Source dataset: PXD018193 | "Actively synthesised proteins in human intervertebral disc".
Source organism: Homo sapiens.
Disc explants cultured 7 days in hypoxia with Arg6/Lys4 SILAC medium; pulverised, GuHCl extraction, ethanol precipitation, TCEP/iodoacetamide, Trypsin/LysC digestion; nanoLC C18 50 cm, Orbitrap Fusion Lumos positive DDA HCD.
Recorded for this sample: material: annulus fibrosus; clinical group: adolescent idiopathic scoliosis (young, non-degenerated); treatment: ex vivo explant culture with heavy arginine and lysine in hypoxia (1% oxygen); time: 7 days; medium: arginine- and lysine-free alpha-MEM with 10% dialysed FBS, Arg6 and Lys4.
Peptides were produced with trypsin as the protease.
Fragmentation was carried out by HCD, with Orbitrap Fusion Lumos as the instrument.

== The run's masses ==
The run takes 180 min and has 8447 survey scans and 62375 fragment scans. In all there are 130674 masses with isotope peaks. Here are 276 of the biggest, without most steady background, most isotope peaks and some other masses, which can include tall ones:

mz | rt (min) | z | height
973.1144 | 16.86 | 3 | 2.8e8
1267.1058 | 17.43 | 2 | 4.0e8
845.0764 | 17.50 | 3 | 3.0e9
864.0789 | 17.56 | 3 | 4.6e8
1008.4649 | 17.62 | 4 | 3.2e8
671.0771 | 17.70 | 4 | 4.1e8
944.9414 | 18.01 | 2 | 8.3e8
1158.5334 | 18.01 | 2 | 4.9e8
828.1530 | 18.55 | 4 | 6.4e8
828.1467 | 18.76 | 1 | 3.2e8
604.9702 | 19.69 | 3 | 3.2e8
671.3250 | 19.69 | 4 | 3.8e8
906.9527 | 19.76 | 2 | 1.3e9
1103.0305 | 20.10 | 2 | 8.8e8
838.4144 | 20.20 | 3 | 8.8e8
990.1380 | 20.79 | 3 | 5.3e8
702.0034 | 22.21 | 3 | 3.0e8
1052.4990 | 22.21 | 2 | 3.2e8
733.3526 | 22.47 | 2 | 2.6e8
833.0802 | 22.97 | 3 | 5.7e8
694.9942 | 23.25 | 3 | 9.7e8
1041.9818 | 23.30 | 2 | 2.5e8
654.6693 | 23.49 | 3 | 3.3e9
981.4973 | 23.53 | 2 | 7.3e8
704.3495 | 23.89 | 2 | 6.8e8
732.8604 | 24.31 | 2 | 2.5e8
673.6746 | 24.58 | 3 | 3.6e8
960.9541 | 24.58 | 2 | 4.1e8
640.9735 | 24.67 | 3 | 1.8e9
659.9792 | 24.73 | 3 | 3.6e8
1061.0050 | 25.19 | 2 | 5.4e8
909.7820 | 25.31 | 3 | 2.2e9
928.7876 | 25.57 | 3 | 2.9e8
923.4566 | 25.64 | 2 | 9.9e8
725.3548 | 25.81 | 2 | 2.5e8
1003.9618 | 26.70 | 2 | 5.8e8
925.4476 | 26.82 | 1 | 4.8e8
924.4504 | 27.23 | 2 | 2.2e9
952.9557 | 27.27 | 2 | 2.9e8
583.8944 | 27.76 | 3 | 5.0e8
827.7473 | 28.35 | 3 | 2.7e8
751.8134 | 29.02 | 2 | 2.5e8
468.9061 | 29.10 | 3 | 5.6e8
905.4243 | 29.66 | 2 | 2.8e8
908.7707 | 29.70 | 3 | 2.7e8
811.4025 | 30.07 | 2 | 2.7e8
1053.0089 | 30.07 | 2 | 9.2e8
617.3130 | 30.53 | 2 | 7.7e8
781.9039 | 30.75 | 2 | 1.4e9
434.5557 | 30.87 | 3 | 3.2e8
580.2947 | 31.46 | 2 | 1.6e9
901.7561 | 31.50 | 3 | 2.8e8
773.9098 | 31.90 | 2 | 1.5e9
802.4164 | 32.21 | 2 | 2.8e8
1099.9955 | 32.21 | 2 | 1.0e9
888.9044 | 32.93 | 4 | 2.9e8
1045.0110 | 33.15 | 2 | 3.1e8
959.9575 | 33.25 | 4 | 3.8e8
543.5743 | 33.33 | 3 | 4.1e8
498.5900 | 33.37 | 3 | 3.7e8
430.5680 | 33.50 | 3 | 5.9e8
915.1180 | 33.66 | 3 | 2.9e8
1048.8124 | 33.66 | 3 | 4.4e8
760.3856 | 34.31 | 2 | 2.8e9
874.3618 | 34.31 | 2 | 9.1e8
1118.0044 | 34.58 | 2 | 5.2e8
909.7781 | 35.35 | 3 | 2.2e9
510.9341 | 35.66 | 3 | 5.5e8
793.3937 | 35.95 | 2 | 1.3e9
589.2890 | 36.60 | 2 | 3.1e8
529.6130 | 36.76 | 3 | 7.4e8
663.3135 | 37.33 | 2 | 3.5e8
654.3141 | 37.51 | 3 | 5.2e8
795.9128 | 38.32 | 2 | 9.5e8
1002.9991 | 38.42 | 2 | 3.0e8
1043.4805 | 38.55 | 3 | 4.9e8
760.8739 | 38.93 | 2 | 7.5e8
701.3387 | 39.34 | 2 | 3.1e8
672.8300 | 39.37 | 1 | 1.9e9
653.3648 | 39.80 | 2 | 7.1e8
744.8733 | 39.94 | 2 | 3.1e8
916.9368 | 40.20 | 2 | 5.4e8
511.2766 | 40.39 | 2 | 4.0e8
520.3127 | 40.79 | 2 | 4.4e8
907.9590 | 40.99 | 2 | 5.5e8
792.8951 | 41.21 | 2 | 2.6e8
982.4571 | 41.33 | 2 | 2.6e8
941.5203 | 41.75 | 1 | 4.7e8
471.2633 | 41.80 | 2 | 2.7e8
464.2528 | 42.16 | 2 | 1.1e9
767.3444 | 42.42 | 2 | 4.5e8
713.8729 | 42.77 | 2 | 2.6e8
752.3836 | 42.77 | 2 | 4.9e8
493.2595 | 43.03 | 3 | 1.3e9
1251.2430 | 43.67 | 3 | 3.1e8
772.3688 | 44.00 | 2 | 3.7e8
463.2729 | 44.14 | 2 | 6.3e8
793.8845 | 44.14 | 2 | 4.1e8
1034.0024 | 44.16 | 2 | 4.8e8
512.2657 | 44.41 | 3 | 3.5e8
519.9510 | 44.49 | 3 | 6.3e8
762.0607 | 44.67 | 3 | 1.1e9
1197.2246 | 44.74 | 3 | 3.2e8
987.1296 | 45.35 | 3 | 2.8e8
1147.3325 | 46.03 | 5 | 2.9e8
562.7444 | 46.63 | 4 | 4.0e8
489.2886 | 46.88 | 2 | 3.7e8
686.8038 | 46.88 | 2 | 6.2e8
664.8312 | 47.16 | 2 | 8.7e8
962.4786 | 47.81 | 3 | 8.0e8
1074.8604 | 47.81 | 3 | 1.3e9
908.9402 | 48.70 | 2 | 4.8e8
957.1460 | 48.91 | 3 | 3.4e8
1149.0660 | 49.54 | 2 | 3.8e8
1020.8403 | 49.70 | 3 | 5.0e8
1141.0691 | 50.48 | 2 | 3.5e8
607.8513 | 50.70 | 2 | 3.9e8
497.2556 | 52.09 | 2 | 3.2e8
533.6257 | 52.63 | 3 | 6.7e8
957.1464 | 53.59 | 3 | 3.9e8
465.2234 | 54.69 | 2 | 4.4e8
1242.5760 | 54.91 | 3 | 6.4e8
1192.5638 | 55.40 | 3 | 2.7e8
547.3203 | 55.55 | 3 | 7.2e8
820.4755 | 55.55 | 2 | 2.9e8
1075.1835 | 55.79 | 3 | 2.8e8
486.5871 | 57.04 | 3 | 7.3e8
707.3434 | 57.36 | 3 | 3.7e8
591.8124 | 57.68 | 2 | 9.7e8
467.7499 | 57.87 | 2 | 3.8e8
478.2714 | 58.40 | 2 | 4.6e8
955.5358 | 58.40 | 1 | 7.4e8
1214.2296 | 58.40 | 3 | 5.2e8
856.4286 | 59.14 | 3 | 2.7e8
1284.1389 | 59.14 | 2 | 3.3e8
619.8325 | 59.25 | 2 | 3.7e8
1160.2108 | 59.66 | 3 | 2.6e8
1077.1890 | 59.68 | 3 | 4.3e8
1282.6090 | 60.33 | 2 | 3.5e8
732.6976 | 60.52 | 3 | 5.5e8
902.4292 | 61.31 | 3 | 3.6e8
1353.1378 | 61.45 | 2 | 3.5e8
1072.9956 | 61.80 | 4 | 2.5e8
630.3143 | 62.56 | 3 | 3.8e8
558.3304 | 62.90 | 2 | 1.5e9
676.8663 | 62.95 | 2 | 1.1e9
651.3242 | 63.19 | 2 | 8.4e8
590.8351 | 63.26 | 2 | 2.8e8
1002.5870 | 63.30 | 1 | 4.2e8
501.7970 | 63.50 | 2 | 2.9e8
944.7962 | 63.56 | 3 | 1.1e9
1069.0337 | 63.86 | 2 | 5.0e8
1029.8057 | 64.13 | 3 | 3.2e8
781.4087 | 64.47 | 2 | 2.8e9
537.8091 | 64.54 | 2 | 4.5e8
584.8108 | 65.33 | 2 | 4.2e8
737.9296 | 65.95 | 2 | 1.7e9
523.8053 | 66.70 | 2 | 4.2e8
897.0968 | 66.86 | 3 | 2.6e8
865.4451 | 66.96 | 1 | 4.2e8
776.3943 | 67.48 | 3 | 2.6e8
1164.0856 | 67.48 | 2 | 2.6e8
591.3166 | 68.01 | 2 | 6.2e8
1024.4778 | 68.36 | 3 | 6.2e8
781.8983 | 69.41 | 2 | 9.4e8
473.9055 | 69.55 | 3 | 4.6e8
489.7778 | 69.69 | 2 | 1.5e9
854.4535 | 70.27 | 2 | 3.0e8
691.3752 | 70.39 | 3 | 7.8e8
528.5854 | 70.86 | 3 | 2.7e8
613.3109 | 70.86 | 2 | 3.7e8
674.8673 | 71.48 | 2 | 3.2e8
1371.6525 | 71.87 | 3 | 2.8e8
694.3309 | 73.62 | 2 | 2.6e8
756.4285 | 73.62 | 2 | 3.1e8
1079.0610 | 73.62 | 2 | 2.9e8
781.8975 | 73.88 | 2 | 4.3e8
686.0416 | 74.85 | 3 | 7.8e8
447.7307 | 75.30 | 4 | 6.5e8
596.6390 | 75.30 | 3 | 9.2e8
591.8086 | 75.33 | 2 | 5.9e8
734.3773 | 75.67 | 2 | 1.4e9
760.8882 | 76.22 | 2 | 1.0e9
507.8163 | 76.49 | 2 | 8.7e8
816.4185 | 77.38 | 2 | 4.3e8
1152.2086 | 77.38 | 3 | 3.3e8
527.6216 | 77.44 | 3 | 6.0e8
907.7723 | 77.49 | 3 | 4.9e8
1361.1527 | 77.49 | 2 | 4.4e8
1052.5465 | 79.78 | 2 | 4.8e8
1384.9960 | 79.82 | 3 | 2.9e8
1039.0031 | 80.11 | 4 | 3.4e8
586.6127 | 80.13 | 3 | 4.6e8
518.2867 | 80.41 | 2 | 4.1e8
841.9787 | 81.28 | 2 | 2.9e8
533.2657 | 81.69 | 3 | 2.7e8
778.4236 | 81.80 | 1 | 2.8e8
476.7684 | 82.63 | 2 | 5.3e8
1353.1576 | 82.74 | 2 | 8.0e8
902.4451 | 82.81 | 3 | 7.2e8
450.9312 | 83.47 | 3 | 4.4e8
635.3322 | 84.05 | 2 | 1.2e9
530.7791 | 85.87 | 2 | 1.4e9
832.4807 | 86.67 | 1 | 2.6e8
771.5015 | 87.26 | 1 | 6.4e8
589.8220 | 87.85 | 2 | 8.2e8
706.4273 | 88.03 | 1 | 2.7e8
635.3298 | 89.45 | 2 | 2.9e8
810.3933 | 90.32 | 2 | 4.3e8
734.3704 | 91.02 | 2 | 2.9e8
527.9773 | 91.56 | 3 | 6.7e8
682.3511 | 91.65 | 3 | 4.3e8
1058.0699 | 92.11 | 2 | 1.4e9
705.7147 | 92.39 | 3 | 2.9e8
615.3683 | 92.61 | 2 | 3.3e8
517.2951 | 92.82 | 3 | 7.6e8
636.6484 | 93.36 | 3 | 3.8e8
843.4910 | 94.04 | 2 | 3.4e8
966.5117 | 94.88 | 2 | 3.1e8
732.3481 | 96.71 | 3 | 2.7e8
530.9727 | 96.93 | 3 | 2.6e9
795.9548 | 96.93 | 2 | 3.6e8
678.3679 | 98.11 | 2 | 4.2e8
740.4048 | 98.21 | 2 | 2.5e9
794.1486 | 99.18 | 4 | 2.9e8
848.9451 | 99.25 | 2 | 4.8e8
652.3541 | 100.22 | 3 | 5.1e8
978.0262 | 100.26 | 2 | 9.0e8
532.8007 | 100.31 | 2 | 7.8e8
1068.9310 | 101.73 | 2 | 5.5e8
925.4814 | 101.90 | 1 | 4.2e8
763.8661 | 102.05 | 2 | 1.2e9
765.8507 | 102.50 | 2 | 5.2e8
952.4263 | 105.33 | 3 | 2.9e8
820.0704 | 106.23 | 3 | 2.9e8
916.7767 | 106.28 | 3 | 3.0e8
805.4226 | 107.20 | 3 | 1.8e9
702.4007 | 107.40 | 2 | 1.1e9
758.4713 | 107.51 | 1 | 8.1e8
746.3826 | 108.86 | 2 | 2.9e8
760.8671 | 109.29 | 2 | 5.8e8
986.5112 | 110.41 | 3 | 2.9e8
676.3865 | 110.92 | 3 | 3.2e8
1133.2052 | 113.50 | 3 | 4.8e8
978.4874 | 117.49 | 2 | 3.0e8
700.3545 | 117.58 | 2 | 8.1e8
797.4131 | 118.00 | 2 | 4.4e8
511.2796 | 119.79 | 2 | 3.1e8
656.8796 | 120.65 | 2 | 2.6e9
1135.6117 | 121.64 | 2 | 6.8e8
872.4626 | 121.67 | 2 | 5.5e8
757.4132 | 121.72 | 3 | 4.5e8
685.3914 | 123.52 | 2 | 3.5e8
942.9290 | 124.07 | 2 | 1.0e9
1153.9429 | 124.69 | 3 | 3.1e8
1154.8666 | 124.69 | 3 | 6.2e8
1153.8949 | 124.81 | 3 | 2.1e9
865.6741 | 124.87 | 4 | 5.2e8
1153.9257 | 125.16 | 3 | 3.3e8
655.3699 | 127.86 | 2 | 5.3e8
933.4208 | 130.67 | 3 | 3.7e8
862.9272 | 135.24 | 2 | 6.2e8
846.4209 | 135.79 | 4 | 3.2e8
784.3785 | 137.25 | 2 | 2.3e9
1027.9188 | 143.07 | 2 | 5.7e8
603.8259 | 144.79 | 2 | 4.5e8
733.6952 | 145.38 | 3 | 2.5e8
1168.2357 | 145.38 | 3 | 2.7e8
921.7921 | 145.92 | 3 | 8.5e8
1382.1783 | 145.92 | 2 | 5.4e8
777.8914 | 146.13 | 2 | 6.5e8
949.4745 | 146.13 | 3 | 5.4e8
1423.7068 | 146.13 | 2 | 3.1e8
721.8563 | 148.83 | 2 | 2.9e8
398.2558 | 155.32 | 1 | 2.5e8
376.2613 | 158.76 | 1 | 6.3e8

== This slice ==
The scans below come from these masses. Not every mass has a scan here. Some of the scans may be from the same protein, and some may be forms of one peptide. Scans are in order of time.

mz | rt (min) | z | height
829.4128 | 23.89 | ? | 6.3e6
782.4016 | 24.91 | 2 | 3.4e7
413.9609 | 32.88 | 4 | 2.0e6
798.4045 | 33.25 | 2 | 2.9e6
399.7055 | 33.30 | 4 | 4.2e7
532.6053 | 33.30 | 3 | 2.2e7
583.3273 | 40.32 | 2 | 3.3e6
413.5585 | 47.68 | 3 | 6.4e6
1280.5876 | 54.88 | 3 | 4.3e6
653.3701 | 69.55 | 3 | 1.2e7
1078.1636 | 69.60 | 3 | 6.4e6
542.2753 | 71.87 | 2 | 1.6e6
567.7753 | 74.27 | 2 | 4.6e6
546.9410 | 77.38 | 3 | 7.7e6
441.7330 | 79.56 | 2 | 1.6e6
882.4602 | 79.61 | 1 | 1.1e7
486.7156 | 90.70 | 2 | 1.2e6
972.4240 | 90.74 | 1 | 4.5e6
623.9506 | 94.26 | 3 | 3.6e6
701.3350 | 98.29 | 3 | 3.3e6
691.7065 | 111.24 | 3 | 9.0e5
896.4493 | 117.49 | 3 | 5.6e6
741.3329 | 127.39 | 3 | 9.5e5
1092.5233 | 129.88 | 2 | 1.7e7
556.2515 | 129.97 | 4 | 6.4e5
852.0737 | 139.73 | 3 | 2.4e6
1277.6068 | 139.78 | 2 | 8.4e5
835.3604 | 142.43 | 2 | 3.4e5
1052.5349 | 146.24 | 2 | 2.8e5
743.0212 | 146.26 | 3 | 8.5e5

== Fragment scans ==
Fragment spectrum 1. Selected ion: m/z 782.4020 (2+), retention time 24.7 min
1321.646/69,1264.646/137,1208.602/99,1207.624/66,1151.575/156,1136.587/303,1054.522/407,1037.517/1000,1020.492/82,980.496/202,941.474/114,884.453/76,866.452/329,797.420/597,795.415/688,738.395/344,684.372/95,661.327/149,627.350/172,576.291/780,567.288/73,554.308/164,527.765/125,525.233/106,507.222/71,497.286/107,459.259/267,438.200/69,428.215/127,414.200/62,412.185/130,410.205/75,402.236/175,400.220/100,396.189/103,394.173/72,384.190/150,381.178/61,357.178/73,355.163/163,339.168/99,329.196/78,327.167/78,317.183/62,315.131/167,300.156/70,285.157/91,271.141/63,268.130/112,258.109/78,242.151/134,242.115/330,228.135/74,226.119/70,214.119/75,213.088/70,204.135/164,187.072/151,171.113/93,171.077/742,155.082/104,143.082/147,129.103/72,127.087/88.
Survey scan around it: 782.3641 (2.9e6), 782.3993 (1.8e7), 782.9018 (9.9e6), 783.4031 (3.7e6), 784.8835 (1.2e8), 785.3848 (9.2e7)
Interpretation: unidentified

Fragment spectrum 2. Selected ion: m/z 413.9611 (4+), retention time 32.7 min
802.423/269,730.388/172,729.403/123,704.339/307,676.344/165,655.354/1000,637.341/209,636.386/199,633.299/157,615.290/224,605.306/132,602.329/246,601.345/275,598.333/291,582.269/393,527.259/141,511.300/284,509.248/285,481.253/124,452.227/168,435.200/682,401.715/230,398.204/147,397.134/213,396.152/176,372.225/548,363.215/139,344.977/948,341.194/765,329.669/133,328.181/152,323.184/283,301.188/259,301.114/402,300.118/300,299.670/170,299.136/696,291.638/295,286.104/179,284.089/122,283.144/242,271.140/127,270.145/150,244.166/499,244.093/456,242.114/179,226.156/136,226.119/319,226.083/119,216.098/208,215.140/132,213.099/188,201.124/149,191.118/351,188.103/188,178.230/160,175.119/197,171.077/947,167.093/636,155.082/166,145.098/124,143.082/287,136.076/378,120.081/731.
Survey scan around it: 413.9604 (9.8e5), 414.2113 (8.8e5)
Interpretation: FYRDPTAFGSGIH(cam)K, probability 0.40 / other, probability 0.60
Ion assignments:
m/z 655.354: y6
m/z 341.194: y2
m/z 120.081: imm. F
m/z 435.200: int(YRD)
m/z 582.269: b4
m/z 136.076: imm. Y
m/z 291.638: b4^2
m/z 598.333: y5
m/z 511.300: y4
m/z 323.184: y2-H2O
m/z 802.423: y7
m/z 283.144: a2
m/z 401.715: y7^2
m/z 637.341: y6-H2O
m/z 299.670: y5^2
m/z 452.227: int(SGIH(cam))
m/z 328.181: y6^2
m/z 270.145: int(PTA)

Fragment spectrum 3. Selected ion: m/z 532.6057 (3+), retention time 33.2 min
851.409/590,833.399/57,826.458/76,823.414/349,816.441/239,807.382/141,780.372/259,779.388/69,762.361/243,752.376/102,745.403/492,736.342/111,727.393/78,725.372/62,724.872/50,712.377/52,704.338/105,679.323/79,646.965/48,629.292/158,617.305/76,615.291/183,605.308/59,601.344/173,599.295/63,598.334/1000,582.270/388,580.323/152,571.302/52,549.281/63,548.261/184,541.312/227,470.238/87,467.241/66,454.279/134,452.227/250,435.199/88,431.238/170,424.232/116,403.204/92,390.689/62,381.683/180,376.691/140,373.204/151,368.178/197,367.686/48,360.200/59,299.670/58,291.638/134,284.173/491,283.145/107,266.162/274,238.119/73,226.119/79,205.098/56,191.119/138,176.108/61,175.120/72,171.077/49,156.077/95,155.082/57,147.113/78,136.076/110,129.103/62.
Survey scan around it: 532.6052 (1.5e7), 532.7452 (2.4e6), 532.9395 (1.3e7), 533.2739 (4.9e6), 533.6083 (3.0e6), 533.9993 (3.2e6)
Interpretation: FYRDPTAFGSGIHK, probability 0.99
Ion assignments:
m/z 598.334: y6
m/z 851.409: b7
m/z 745.403: y7
m/z 284.173: y2
m/z 582.270: b4
m/z 823.414: a7
m/z 266.162: y2-H2O
m/z 780.372: b6
m/z 762.361: b6-H2O
m/z 816.441: y8
m/z 541.312: y5
m/z 381.683: b6-H2O^2
m/z 580.323: y6-H2O
m/z 373.204: y7^2
m/z 454.279: y4
m/z 291.638: b4^2
m/z 136.076: imm. Y
m/z 283.145: a2
m/z 752.376: a6
m/z 435.199: int(YRD)
m/z 470.238: int(RDPT)
m/z 679.323: b5
m/z 727.393: y7-H2O
m/z 147.113: y1
m/z 467.241: b3
m/z 390.689: b6^2
m/z 725.372: y13^2 13C
m/z 129.103: y1-H2O
m/z 299.670: y6^2
m/z 833.399: b7-H2O
m/z 205.098: int(FG)
m/z 724.872: y13^2

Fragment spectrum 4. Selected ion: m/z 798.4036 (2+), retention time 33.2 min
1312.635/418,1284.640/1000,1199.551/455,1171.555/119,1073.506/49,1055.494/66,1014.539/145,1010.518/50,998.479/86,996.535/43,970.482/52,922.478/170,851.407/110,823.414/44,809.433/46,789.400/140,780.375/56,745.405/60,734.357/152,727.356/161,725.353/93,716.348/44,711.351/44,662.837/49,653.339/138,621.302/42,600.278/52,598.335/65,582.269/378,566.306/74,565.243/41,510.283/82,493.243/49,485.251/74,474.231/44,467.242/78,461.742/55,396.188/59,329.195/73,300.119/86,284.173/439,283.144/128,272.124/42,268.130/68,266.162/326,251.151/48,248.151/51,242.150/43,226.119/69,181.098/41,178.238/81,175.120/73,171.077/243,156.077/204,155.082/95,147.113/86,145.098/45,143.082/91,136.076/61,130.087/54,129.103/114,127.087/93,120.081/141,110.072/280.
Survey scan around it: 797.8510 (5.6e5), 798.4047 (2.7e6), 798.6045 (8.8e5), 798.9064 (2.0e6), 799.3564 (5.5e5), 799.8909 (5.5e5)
Same neutral mass as scan 3, in a different charge state and at about the same time. Shared peaks include that scan's b3, b4, b6, b7, y1, y2, y6 and y7.
Interpretation: FYRDPTAFGSGIHK, probability 0.99
Ion assignments:
m/z 1284.640: a12
m/z 1199.551: b11
m/z 284.173: y2
m/z 1312.635: b12
m/z 582.269: b4
m/z 266.162: y2-H2O
m/z 110.072: imm. H
m/z 1014.539: y10
m/z 120.081: imm. F
m/z 789.400: parent-H2O^2
m/z 283.144: a2
m/z 1171.555: a11
m/z 129.103: y1-H2O
m/z 851.407: b7
m/z 725.353: b13^2
m/z 147.113: y1
m/z 998.479: b8
m/z 467.242: b3
m/z 1055.494: b9
m/z 598.335: y6
m/z 136.076: imm. Y
m/z 745.405: y7
m/z 780.375: b6
m/z 130.087: y1-NH3
m/z 970.482: a8
m/z 600.278: b11^2
m/z 251.151: int(IH)
m/z 823.414: a7
m/z 716.348: b13-H2O^2
m/z 996.535: y10-H2O
m/z 565.243: b4-NH3

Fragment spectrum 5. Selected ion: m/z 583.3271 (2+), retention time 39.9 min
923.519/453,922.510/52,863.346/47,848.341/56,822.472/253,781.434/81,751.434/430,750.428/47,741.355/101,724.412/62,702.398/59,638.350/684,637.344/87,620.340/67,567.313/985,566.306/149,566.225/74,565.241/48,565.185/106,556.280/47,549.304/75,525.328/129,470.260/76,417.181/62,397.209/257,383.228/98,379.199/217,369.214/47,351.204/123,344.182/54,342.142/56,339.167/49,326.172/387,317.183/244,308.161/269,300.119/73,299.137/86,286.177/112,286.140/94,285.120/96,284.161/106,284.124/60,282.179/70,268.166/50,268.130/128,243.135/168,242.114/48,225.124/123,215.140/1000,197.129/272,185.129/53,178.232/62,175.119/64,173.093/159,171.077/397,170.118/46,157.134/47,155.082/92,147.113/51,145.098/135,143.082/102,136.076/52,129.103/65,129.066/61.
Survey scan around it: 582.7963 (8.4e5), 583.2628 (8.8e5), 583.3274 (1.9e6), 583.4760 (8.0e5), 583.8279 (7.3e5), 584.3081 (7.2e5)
Interpretation: EITALAPSTMK(+4), probability 0.99
Ion assignments:
m/z 215.140: a2
m/z 567.313: y5
m/z 638.350: y6
m/z 923.519: y9
m/z 751.434: y7
m/z 326.172: b3-H2O
m/z 397.209: b4-H2O
m/z 822.472: y8
m/z 243.135: b2
m/z 173.093: int(TA)
m/z 145.098: int(TA-CO)
m/z 268.130: int(PST-H2O)
m/z 225.124: b2-H2O
m/z 286.177: int(ITA)
m/z 284.161: y5^2
m/z 383.228: y3
m/z 286.140: int(PST)
m/z 155.082: int(TA-H2O)
m/z 470.260: y4
m/z 549.304: y5-H2O
m/z 282.179: y2
m/z 620.340: y6-H2O
m/z 417.181: int(PSTM)
m/z 344.182: b3
m/z 185.129: int(AL)
m/z 268.166: int(ITA-H2O)
m/z 369.214: int(LAPS)
m/z 157.134: int(AL-CO)

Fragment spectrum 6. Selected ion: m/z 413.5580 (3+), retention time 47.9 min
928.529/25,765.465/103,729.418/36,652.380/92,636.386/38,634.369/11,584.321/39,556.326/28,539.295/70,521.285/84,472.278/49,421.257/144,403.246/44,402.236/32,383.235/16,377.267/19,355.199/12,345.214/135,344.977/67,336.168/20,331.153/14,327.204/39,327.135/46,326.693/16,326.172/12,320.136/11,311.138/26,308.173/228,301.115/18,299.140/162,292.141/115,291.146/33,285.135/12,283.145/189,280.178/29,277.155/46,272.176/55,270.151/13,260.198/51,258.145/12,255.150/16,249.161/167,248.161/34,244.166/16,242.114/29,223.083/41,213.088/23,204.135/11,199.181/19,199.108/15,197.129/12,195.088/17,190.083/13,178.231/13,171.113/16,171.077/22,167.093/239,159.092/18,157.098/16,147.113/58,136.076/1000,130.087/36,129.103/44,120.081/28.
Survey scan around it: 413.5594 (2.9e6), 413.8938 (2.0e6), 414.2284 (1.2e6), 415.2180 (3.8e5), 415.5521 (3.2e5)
Interpretation: FYYLIH(cam)PTK, probability 0.75 / other, probability 0.25
Ion assignments:
m/z 136.076: imm. Y
m/z 308.173: int(IH(cam))
m/z 283.145: a2
m/z 249.161: int(YL-CO)
m/z 299.140: int(YY-CO)
m/z 421.257: int(LIH(cam))
m/z 345.214: y3
m/z 292.141: int(H(cam)P)
m/z 765.465: y6
m/z 652.380: y5
m/z 521.285: y4-H2O
m/z 539.295: y4
m/z 147.113: y1
m/z 327.135: int(YY)
m/z 277.155: int(YL)
m/z 129.103: y1-H2O
m/z 584.321: int(YLIH(cam))
m/z 327.204: y3-H2O
m/z 130.087: y1-NH3
m/z 248.161: y2
m/z 280.178: int(IH(cam)-CO)
m/z 120.081: imm. F
m/z 311.138: b2
m/z 928.529: y7
m/z 171.113: int(PT-CO)
m/z 383.235: y6^2
m/z 326.693: y5^2
m/z 199.108: int(PT)
m/z 270.151: y4^2
m/z 634.369: y5-H2O

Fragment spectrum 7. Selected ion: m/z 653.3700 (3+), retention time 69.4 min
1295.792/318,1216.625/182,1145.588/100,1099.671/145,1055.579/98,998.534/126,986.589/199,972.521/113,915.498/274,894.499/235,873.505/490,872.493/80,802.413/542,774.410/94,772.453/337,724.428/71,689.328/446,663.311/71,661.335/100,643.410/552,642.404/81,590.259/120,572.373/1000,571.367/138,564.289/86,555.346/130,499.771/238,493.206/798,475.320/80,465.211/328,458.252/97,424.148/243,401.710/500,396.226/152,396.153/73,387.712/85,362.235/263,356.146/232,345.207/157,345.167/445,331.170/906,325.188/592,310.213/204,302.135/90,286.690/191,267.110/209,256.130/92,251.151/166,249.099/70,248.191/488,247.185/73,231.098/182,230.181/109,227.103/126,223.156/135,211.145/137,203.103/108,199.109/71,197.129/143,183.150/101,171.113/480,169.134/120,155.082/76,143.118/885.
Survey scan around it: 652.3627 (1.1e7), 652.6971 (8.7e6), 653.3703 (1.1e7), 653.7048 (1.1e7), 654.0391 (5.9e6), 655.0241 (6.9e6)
Interpretation: VAPEEHPVLLTEAPLNPK(+4), probability 0.99
Ion assignments:
m/z 572.373: y5
m/z 143.118: a2
m/z 493.206: int(PEEH)
m/z 325.188: int(PLN)
m/z 643.410: y6
m/z 873.505: y8
m/z 248.191: y2
m/z 171.113: b2
m/z 689.328: int(PEEHPV)
m/z 772.453: y7
m/z 1295.792: y12
m/z 362.235: y3
m/z 894.499: y16^2
m/z 356.146: int(PEE)
m/z 310.213: int(PVL)
m/z 986.589: y9
m/z 286.690: y5^2
m/z 345.207: y3-NH3
m/z 396.226: int(APLN)
m/z 1099.671: y10
m/z 555.346: y5-NH3
m/z 590.259: int(PEEHP)
m/z 972.521: b9
m/z 230.181: y2-H2O
m/z 302.135: int(TEA)
m/z 475.320: y4
m/z 396.153: int(EEH)
m/z 663.311: b6

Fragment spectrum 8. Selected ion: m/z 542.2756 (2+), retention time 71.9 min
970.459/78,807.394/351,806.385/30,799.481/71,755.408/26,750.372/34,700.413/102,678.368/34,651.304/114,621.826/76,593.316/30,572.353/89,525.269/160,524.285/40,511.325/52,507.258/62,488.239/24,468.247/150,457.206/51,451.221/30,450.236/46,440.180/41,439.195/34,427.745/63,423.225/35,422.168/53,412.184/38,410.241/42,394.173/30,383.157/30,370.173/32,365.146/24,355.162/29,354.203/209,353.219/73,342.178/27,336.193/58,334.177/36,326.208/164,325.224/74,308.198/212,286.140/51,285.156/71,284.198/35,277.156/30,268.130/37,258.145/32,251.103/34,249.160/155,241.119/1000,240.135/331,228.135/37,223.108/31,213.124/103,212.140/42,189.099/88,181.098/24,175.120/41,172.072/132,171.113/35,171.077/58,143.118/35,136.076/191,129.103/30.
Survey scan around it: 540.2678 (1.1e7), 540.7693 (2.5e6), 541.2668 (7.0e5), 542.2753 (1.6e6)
Interpretation: LYGVYC(cam)FR(+6), probability 0.80 / other, probability 0.20
Ion assignments:
m/z 807.394: y6
m/z 136.076: imm. Y
m/z 249.160: a2
m/z 651.304: y4
m/z 970.459: y7
m/z 334.177: b3
m/z 750.372: y5
m/z 277.156: b2
m/z 488.239: y3

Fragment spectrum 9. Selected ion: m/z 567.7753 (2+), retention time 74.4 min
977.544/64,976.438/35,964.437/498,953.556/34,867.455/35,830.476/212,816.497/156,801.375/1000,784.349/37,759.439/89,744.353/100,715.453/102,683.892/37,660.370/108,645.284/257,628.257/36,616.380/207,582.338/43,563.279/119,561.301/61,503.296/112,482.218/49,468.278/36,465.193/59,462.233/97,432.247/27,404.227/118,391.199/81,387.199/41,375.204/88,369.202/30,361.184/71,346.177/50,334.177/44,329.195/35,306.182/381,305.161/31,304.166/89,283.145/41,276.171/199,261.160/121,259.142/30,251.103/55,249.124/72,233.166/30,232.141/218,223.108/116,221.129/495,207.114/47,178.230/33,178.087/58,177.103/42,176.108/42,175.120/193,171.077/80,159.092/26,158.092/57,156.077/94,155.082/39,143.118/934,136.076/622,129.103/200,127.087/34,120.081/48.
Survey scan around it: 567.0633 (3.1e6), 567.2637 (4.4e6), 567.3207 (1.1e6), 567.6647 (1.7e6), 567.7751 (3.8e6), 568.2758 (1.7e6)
Interpretation: (cam)-LYGVYC(cam)FR, probability 0.85 / other, probability 0.15
Ion assignments:
m/z 801.375: y6
m/z 143.118: a1
m/z 136.076: imm. Y
m/z 964.437: y7
m/z 306.182: a2
m/z 645.284: y4
m/z 175.120: y1
m/z 744.353: y5
m/z 391.199: b3
m/z 465.193: y3-NH3
m/z 158.092: y1-NH3
m/z 482.218: y3
m/z 120.081: imm. F
m/z 334.177: b2
m/z 784.349: y6-NH3
m/z 628.257: y4-NH3
m/z 305.161: y2-NH3

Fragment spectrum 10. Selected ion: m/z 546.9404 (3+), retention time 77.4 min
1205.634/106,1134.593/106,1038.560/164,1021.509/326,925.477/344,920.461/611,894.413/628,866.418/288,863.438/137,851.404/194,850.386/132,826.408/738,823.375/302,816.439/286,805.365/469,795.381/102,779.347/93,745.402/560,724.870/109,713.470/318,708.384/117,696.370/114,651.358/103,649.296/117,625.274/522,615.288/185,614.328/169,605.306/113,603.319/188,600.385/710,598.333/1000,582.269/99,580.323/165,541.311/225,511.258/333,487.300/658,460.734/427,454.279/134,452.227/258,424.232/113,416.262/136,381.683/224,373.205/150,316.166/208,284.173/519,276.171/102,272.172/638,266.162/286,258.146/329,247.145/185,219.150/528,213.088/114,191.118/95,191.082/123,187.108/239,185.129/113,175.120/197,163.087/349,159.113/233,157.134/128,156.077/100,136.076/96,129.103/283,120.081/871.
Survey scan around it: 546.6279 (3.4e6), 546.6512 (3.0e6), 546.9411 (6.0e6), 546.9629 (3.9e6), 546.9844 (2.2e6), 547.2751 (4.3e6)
Relative to scan 3, this peptide measures about 43.00 Da heavier. Recurring here: scan 3's y2, y4, y5, y6, y7, y7^2, y8 and y13^2. Shifted by that mass: that scan's b4 to 625.274, b6 to 823.375, b7 to 894.413.
Interpretation: (carb)-FYRDPTAFGSGIHK, probability 0.85 / other, probability 0.15
Ion assignments:
m/z 598.333: y6
m/z 120.081: imm. F
m/z 894.413: b7
m/z 745.402: y7
m/z 625.274: b4
m/z 284.173: y2
m/z 805.365: b6-H2O
m/z 163.087: a1
m/z 258.146: int(SGI)
m/z 823.375: b6
m/z 866.418: a7
m/z 266.162: y2-H2O
m/z 816.439: y8
m/z 129.103: y1-H2O
m/z 541.311: y5
m/z 580.323: y6-H2O
m/z 373.205: y7^2
m/z 454.279: y4
m/z 191.082: b1
m/z 724.870: y13^2
m/z 795.381: a6
m/z 136.076: imm. Y

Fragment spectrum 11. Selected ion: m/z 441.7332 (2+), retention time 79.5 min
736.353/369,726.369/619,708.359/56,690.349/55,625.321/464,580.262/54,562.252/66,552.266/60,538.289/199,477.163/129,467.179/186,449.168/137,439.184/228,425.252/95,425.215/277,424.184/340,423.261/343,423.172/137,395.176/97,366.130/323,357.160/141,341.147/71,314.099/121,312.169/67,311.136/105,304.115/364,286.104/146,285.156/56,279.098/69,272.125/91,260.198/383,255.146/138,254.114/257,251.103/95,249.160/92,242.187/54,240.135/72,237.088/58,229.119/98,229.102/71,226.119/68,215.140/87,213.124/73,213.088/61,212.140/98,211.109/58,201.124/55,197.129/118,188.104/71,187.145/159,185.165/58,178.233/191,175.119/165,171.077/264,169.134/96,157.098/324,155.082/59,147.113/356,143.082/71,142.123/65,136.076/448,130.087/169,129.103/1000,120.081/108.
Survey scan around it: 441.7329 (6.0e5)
Interpretation: (carb)-LTSDYLK, probability 0.90
Ion assignments:
m/z 129.103: a1
m/z 726.369: y6
m/z 625.321: y5
m/z 136.076: imm. Y
m/z 260.198: y2
m/z 736.353: b6
m/z 304.115: int(TSD)
m/z 147.113: y1
m/z 423.261: y3
m/z 157.098: b1
m/z 366.130: int(SDY)
m/z 538.289: y4
m/z 467.179: int(TSDY)
m/z 130.087: y1-NH3
m/z 286.104: int(TSD-H2O)
m/z 251.103: int(DY-CO)
m/z 240.135: b2-H2O
m/z 279.098: int(DY)
m/z 708.359: y6-H2O
m/z 242.187: y2-H2O

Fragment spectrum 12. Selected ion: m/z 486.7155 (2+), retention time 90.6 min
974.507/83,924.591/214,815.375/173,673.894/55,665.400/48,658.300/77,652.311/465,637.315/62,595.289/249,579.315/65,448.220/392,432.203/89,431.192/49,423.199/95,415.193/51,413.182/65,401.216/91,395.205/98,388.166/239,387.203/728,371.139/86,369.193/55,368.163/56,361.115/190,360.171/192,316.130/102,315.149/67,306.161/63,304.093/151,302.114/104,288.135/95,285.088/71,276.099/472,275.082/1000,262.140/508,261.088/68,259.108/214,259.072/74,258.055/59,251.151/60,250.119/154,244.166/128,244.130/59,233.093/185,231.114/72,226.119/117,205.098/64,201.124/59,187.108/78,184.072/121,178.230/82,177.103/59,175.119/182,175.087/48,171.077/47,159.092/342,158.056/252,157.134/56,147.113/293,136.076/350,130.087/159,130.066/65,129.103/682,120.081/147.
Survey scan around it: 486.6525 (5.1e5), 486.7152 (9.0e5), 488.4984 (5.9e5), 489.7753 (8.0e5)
Interpretation: (carb)-NYGFWDK, probability 0.85 / other, probability 0.15
Ion assignments:
m/z 129.103: y1-H2O
m/z 262.140: y2
m/z 652.311: y5
m/z 448.220: y3
m/z 136.076: imm. Y
m/z 159.092: imm. W
m/z 147.113: y1
m/z 158.056: b1
m/z 595.289: y4
m/z 361.115: b3-NH3
m/z 815.375: y6
m/z 130.087: y1-NH3
m/z 304.093: b2-NH3
m/z 120.081: imm. F
m/z 244.130: y2-H2O
m/z 368.163: int(YGF)
m/z 431.192: y3-NH3

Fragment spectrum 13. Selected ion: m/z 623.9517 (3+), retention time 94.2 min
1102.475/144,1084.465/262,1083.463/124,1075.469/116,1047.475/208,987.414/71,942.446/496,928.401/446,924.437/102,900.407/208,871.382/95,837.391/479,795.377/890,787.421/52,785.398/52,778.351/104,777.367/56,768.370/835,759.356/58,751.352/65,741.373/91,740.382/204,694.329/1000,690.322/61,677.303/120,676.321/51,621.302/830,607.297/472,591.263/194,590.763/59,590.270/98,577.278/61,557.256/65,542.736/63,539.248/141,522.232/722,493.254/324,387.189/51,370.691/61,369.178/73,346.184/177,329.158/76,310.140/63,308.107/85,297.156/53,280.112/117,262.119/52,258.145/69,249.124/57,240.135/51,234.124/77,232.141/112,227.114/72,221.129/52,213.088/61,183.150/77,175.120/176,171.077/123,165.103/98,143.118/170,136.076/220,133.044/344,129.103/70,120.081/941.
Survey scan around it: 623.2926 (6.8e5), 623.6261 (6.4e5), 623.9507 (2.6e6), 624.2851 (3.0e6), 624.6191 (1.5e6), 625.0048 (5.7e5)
Interpretation: SRYDVFC(cam)FTSNFNGR, probability 0.99
Ion assignments:
m/z 694.329: y6
m/z 120.081: imm. F
m/z 795.377: y7
m/z 768.370: b6
m/z 621.302: b5
m/z 522.232: b4
m/z 942.446: y8
m/z 607.297: y5
m/z 928.401: b7
m/z 133.044: imm. C(cam)
m/z 493.254: y4
m/z 1084.465: y9-H2O
m/z 136.076: imm. Y
m/z 900.407: a7
m/z 1047.475: a8
m/z 346.184: y3
m/z 175.120: y1
m/z 1102.475: y9
m/z 677.303: y6-NH3
m/z 280.112: int(FC(cam)-CO)
m/z 1075.469: b8
m/z 232.141: y2
m/z 778.351: y7-NH3
m/z 924.437: y8-H2O
m/z 590.270: y5-NH3
m/z 308.107: int(FC(cam))
m/z 234.124: int(NF-CO)
m/z 329.158: y3-NH3
m/z 227.114: b2-NH3
m/z 542.736: y9-H2O^2
m/z 249.124: int(FT)
m/z 777.367: y7-H2O
m/z 221.129: int(FT-CO)
m/z 262.119: int(NF)
m/z 676.321: y6-H2O

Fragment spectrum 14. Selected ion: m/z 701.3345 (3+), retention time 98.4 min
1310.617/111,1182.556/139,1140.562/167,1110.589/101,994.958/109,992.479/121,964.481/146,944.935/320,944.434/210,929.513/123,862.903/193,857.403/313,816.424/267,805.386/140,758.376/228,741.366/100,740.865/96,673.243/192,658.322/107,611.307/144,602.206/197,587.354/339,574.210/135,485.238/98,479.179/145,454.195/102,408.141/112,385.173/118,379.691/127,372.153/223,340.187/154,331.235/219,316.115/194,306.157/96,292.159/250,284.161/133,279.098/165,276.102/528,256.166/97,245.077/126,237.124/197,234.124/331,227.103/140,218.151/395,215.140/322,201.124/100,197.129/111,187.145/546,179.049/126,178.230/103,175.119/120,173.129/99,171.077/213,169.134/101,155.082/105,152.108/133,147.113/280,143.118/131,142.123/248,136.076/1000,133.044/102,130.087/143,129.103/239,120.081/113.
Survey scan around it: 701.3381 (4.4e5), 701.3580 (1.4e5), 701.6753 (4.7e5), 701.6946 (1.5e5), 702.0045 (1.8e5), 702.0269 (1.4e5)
Interpretation: no reliable match

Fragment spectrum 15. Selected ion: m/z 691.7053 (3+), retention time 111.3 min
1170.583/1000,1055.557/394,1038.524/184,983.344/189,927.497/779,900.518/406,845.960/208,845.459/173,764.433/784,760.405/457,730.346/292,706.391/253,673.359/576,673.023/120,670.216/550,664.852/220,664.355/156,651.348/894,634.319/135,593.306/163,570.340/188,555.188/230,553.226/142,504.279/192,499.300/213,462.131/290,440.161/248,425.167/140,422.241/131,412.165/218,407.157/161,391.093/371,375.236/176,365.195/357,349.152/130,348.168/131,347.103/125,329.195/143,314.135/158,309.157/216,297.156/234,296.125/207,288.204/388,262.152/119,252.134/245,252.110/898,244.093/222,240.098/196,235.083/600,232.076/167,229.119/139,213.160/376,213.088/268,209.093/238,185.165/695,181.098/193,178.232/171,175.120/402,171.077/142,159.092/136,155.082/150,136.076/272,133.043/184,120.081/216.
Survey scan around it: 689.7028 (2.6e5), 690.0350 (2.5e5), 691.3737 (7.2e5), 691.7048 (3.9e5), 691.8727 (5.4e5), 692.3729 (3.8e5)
Interpretation: GPPGPPGLPGPPGPDGFLFGLK with an M+2 precursor, probability 0.35 / other, probability 0.65
Ion assignments:
m/z 651.348: y13^2
m/z 764.433: y7-NH3
m/z 673.359: b8
m/z 252.134: b3
m/z 120.081: imm. F
m/z 309.157: b4
m/z 155.082: b2

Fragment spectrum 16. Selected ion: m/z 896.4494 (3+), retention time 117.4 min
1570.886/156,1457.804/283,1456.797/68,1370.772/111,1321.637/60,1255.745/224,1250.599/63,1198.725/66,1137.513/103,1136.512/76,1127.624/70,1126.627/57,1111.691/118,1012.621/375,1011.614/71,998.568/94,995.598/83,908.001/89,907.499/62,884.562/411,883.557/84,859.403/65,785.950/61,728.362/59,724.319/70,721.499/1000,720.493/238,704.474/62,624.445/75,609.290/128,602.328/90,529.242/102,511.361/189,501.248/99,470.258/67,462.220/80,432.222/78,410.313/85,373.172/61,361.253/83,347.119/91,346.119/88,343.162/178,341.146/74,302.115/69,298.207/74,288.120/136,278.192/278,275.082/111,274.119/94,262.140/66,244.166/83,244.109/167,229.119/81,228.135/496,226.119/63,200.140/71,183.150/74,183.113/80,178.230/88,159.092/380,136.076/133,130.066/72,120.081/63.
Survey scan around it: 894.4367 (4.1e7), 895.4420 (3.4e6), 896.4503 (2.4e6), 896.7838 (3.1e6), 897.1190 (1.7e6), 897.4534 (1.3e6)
Interpretation: GGLDWC(cam)NAGWLSDGSVQYPITK(+4)PR(+6), probability 0.99
Ion assignments:
m/z 721.499: y6
m/z 228.135: b3
m/z 884.562: y7
m/z 159.092: imm. W
m/z 1012.621: y8
m/z 1457.804: y13
m/z 278.192: y2
m/z 1255.745: y11
m/z 511.361: y4
m/z 343.162: b4
m/z 244.109: int(GW)
m/z 1570.886: y14
m/z 136.076: imm. Y
m/z 1111.691: y9
m/z 275.082: int(C(cam)N)
m/z 1370.772: y12
m/z 529.242: b5
m/z 501.248: a5
m/z 274.119: int(DW-CO)
m/z 347.119: int(WC(cam))
m/z 908.001: y16^2 13C
m/z 346.119: int(C(cam)NA)
m/z 410.313: y3
m/z 361.253: y6^2
m/z 995.598: y8-NH3
m/z 229.119: int(LD)
m/z 624.445: y5
m/z 200.140: a3
m/z 302.115: int(DW)
m/z 1198.725: y10
m/z 907.499: y16^2
m/z 704.474: y6-NH3
m/z 373.172: int(LSDG)
m/z 785.950: y14^2

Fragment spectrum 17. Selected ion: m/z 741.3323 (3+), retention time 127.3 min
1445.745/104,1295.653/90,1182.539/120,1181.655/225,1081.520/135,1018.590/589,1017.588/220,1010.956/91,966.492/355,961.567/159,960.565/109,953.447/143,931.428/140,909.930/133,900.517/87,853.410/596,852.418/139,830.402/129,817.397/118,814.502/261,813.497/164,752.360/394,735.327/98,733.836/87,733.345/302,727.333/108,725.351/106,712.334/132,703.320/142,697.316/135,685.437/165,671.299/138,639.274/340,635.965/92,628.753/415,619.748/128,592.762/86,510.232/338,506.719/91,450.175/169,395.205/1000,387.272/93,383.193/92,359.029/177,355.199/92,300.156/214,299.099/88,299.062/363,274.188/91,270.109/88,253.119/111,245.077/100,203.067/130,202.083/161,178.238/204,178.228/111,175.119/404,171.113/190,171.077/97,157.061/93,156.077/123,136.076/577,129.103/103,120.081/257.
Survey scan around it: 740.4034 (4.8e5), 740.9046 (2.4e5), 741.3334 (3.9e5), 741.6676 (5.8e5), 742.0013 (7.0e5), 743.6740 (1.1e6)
Interpretation: unidentified

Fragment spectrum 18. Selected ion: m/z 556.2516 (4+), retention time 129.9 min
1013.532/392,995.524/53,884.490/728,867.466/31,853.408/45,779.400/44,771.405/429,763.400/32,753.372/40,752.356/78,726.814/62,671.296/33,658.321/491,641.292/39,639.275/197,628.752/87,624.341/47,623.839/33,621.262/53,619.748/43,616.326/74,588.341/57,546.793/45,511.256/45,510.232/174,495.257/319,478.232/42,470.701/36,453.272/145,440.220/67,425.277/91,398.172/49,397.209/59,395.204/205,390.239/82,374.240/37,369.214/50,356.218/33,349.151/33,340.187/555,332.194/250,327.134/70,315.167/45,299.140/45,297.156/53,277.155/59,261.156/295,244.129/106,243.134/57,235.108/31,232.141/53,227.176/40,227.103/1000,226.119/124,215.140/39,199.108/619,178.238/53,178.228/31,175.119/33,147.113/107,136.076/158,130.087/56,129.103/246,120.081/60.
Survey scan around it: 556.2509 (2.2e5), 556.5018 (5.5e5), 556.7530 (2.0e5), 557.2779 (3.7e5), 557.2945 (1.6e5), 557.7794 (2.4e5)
Interpretation: GGSDSDASLVITDLTLEDYGR plus a calcium ion in place of two protons (+37.947 Da), site not determined, probability 0.40 / other, probability 0.60
Ion assignments:
m/z 395.204: y3
m/z 639.275: y5
m/z 510.232: y4
m/z 136.076: imm. Y
m/z 752.356: y6
m/z 621.262: y5-H2O
m/z 232.141: y2
m/z 853.408: y7
m/z 175.119: y1

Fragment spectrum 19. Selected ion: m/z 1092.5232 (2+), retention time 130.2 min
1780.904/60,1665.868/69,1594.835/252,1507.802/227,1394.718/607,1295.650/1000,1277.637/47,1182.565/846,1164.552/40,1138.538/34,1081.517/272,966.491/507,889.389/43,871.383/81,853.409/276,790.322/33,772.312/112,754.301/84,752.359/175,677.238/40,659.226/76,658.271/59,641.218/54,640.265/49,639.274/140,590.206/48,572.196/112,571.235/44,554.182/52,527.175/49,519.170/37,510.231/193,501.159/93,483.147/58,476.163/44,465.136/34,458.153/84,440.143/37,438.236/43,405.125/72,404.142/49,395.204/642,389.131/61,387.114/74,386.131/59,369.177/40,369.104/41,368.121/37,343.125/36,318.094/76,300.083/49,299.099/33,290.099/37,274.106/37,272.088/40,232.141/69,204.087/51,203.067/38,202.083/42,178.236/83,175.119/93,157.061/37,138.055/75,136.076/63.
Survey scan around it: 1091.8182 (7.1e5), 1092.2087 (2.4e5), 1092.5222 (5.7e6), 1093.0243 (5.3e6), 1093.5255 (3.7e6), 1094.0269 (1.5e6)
Interpretation: GGSDSDASLVITDLTLEDYGR, probability 0.99
Ion assignments:
m/z 1295.650: y11
m/z 1182.565: y10
m/z 395.204: y3
m/z 1394.718: y12
m/z 966.491: y8
m/z 853.409: y7
m/z 1081.517: y9
m/z 1594.835: y14
m/z 1507.802: y13
m/z 510.231: y4
m/z 752.359: y6
m/z 639.274: y5
m/z 572.196: b7-H2O
m/z 772.312: b9-H2O
m/z 501.159: b6-H2O
m/z 175.119: y1
m/z 871.383: b10-H2O
m/z 318.094: int(DSD)
m/z 659.226: b8-H2O
m/z 405.125: int(SDSD)
m/z 1665.868: y15
m/z 232.141: y2
m/z 136.076: imm. Y
m/z 389.131: int(DSDA)
m/z 1780.904: y16
m/z 386.131: b5-H2O
m/z 300.083: int(DSD-H2O)
m/z 404.142: b5
m/z 590.206: b7
m/z 1277.637: y11-H2O
m/z 889.389: b10
m/z 202.083: b3
m/z 1164.552: y10-H2O
m/z 677.238: b8
m/z 272.088: int(SDS-H2O)
m/z 203.067: int(SD)
m/z 519.170: b6
m/z 290.099: int(SDS)
m/z 274.106: int(SDA)
m/z 790.322: b9
m/z 299.099: b4-H2O

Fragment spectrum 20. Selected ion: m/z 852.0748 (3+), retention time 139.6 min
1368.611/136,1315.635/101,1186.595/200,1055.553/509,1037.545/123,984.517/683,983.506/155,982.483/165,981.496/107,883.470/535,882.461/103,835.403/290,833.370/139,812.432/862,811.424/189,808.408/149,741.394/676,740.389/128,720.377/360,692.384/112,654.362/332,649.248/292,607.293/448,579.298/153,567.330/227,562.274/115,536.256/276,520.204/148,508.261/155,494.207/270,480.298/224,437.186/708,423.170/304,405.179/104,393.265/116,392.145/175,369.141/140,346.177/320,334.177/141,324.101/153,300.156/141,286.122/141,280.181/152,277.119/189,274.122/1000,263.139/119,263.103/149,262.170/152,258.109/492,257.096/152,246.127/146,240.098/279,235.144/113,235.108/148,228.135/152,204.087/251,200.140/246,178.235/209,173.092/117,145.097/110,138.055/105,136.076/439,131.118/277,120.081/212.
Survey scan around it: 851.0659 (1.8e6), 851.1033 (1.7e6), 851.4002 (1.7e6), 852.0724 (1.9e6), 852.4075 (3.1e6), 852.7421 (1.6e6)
Interpretation: LC(cam)YVALDFEQEMATAASSSSLEK(+4), probability 0.99
Ion assignments:
m/z 274.122: b2
m/z 812.432: y8
m/z 437.186: b3
m/z 984.517: y10
m/z 741.394: y7
m/z 883.470: y9
m/z 1055.553: y11
m/z 258.109: int(EQ)
m/z 607.293: b5
m/z 136.076: imm. Y
m/z 720.377: b6
m/z 654.362: y6
m/z 423.170: int(C(cam)YV)
m/z 835.403: b7
m/z 240.098: int(EQ-H2O)
m/z 536.256: b4
m/z 494.207: int(C(cam)YVA)
m/z 567.330: y5
m/z 480.298: y4
m/z 120.081: imm. F
m/z 1186.595: y12
m/z 277.119: int(FE)
m/z 392.145: int(DFE)
m/z 508.261: a4
m/z 579.298: a5
m/z 324.101: int(C(cam)Y)
m/z 262.170: y2-H2O
m/z 280.181: y2
m/z 263.103: int(DF)
m/z 520.204: int(DFEQ)
m/z 235.108: int(DF-CO)
m/z 246.127: a2
m/z 334.177: int(YVA)
m/z 300.156: int(ALD)
m/z 1368.611: b11
m/z 1037.545: y11-H2O
m/z 263.139: int(YV)
m/z 173.092: int(AT)
m/z 393.265: y3
m/z 235.144: int(YV-CO)
m/z 692.384: a6
m/z 145.097: int(AT-CO)
m/z 405.179: int(FEQ)
m/z 1315.635: y13

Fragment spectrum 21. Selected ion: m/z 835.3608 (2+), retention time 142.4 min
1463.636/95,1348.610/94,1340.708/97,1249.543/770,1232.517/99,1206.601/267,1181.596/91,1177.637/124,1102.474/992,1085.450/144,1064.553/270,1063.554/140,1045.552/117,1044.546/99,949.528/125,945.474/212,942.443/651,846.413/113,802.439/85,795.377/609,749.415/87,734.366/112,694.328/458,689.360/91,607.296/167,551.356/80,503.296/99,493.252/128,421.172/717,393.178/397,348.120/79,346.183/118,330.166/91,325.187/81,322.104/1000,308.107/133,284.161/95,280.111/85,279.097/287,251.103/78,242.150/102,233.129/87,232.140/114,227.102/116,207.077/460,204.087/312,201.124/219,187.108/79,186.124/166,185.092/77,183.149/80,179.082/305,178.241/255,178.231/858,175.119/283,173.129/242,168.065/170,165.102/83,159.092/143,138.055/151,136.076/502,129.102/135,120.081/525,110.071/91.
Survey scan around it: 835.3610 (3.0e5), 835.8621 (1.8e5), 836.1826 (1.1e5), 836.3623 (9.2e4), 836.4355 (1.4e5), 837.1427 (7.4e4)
Against scan 13, the neutral mass is about 200.13 Da lighter. The peaks in common include scan 13's y2, y3, y4, y5, y6, y7, y8 and y9. Shifted by that mass: scan 13's b4 to 322.104 (b2 here), b5 to 421.172 (b3 here).
Interpretation: (carb)-YDVFC(cam)FTSNFNGR, probability 0.90
Ion assignments:
m/z 322.104: b2
m/z 1102.474: y9
m/z 1249.543: y10
m/z 421.172: b3
m/z 942.443: y8
m/z 795.377: y7
m/z 120.081: imm. F
m/z 136.076: imm. Y
m/z 207.077: b1
m/z 694.328: y6
m/z 393.178: a3
m/z 179.082: a1
m/z 175.119: y1
m/z 607.296: y5
m/z 1085.450: y9-NH3
m/z 308.107: int(FC(cam))
m/z 493.252: y4
m/z 346.183: y3
m/z 232.140: y2
m/z 1232.517: y10-NH3
m/z 1463.636: y12
m/z 1348.610: y11
m/z 280.111: int(FC(cam)-CO)

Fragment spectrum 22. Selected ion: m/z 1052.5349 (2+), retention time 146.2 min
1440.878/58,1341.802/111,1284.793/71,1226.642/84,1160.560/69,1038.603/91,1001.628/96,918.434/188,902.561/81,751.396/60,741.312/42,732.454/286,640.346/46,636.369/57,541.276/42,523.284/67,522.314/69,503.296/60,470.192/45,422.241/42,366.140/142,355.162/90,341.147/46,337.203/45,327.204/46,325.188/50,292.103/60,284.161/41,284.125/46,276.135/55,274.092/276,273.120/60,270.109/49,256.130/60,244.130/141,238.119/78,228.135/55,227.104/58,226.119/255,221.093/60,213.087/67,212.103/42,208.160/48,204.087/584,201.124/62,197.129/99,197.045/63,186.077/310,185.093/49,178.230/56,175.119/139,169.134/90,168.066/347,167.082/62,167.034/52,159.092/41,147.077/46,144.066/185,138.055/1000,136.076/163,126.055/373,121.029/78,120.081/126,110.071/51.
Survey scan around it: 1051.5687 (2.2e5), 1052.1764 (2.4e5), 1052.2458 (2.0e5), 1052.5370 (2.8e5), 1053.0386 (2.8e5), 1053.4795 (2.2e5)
Interpretation: YGINTTDIFQTVDLWEGK(+4), probability 0.90
Ion assignments:
m/z 136.076: imm. Y
m/z 120.081: imm. F
m/z 1226.642: y10
m/z 523.284: y4
m/z 751.396: y6
m/z 221.093: b2
m/z 636.369: y5
m/z 208.160: y2
m/z 337.203: y3
m/z 159.092: imm. W

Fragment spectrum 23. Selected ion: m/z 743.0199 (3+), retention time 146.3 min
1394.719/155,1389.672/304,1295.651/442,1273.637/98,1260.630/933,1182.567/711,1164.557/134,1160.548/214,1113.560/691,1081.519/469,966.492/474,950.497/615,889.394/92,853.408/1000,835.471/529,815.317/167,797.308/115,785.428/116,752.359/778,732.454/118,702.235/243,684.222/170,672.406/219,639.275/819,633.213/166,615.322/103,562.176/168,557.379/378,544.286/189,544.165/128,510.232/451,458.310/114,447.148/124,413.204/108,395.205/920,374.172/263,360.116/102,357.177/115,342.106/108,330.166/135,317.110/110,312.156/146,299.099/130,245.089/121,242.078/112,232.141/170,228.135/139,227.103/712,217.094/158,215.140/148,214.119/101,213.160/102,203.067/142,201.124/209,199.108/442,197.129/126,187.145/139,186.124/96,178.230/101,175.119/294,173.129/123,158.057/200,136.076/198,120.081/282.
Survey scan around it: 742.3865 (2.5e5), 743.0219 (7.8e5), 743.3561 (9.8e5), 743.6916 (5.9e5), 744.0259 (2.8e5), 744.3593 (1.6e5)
Compared with scan 19, the neutral mass is about 43.01 Da heavier. Shared peaks include scan 19's y5, y6, y7, y8, y9, y10, y11 and y12. Shifted by that mass: scan 19's b3 to 245.089, b5 to 447.148, b6 to 562.176, b7 to 633.213.
Interpretation: (carb)-GGSDSDASLVITDLTLEDYGR, probability 0.85 / other, probability 0.15
Ion assignments:
m/z 853.408: y7
m/z 395.205: y3
m/z 639.275: y5
m/z 752.359: y6
m/z 1182.567: y10
m/z 966.492: y8
m/z 1081.519: y9
m/z 510.232: y4
m/z 1295.651: y11
m/z 175.119: y1
m/z 702.235: b8-H2O
m/z 201.124: int(SL)
m/z 158.057: b2
m/z 136.076: imm. Y
m/z 232.141: y2
m/z 562.176: b6
m/z 815.317: b9-H2O
m/z 633.213: b7
m/z 217.094: a3
m/z 1394.719: y12
m/z 215.140: int(IT)
m/z 312.156: int(ITD-H2O)
m/z 203.067: int(SD)
m/z 187.145: int(IT-CO)
m/z 330.166: int(ITD)
m/z 1164.557: y10-H2O
m/z 544.165: b6-H2O
m/z 197.129: int(IT-H2O)
m/z 447.148: b5
m/z 173.129: int(SL-CO)
m/z 245.089: b3
m/z 342.106: b4-H2O
m/z 360.116: b4
m/z 213.160: int(LV)

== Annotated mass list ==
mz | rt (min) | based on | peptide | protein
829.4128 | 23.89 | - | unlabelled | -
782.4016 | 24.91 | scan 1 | unlabelled | -
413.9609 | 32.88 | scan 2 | FYRDPTAFGSGIH(cam)K (only a guess) | HAPLN1, if the peptide is right
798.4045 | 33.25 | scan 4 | FYRDPTAFGSGIHK | HAPLN1
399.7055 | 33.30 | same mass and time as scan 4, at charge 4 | FYRDPTAFGSGIHK | HAPLN1
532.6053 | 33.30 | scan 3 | FYRDPTAFGSGIHK | HAPLN1
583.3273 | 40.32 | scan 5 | EITALAPSTMK(+4) | ACTG1 (or a close relative)
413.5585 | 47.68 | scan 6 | FYYLIH(cam)PTK (uncertain) | HAPLN1, if the peptide is right
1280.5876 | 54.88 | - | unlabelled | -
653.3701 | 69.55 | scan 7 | VAPEEHPVLLTEAPLNPK(+4) | ACTG1 (or a close relative)
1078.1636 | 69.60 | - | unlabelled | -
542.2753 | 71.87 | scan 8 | LYGVYC(cam)FR(+6) (uncertain) | HAPLN1, if the peptide is right
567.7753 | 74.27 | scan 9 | (cam)-LYGVYC(cam)FR | HAPLN1
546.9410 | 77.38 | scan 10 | (carb)-FYRDPTAFGSGIHK | HAPLN1
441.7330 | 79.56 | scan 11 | (carb)-LTSDYLK | HAPLN1
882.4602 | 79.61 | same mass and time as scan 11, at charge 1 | (carb)-LTSDYLK | HAPLN1
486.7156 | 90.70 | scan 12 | (carb)-NYGFWDK | HAPLN1
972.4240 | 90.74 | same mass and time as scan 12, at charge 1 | (carb)-NYGFWDK | HAPLN1
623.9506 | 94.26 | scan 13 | SRYDVFC(cam)FTSNFNGR | HAPLN1
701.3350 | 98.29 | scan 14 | unlabelled | -
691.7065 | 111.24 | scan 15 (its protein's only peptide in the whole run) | GPPGPPGLPGPPGPDGFLFGLK with an M+2 precursor (only a guess) | COL4A2, if the peptide is right (rests on one peptide)
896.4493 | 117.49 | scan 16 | GGLDWC(cam)NAGWLSDGSVQYPITK(+4)PR(+6) | HAPLN1
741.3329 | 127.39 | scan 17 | unlabelled | -
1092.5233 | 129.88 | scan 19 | GGSDSDASLVITDLTLEDYGR | HAPLN1
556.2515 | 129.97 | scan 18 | GGSDSDASLVITDLTLEDYGR and a calcium ion in place of two protons (+37.947 Da), position not fixed by the fragments (only a guess) | HAPLN1, if the peptide is right
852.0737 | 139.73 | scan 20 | LC(cam)YVALDFEQEMATAASSSSLEK(+4) | ACTG1 (or a close relative)
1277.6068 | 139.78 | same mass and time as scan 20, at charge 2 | LC(cam)YVALDFEQEMATAASSSSLEK(+4) | ACTG1 (or a close relative)
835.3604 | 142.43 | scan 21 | (carb)-YDVFC(cam)FTSNFNGR | HAPLN1
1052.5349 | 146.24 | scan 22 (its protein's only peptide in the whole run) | YGINTTDIFQTVDLWEGK(+4) | TAGLN2 (rests on one peptide)
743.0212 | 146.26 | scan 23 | (carb)-GGSDSDASLVITDLTLEDYGR | HAPLN1

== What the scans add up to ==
- Scans 3, 4, 9, 10, 11, 12, 13, 16, 19, 21 and 23: 8 peptides of Hyaluronan and proteoglycan link protein 1 (HAPLN1, P10915). These scans cover residues 63-76, 84-90, 116-136, 200-223, 237-243, 246-260 and 344-351 of its 354 residues. Scans 2, 6, 8 and 18 may belong here too.
- Scans 5, 7 and 20: 3 peptides of Actin, cytoplasmic 2 (ACTG1, P63261). These scans cover residues 96-113, 216-238 and 316-326 of its 375 residues. Each could also come from a close relative.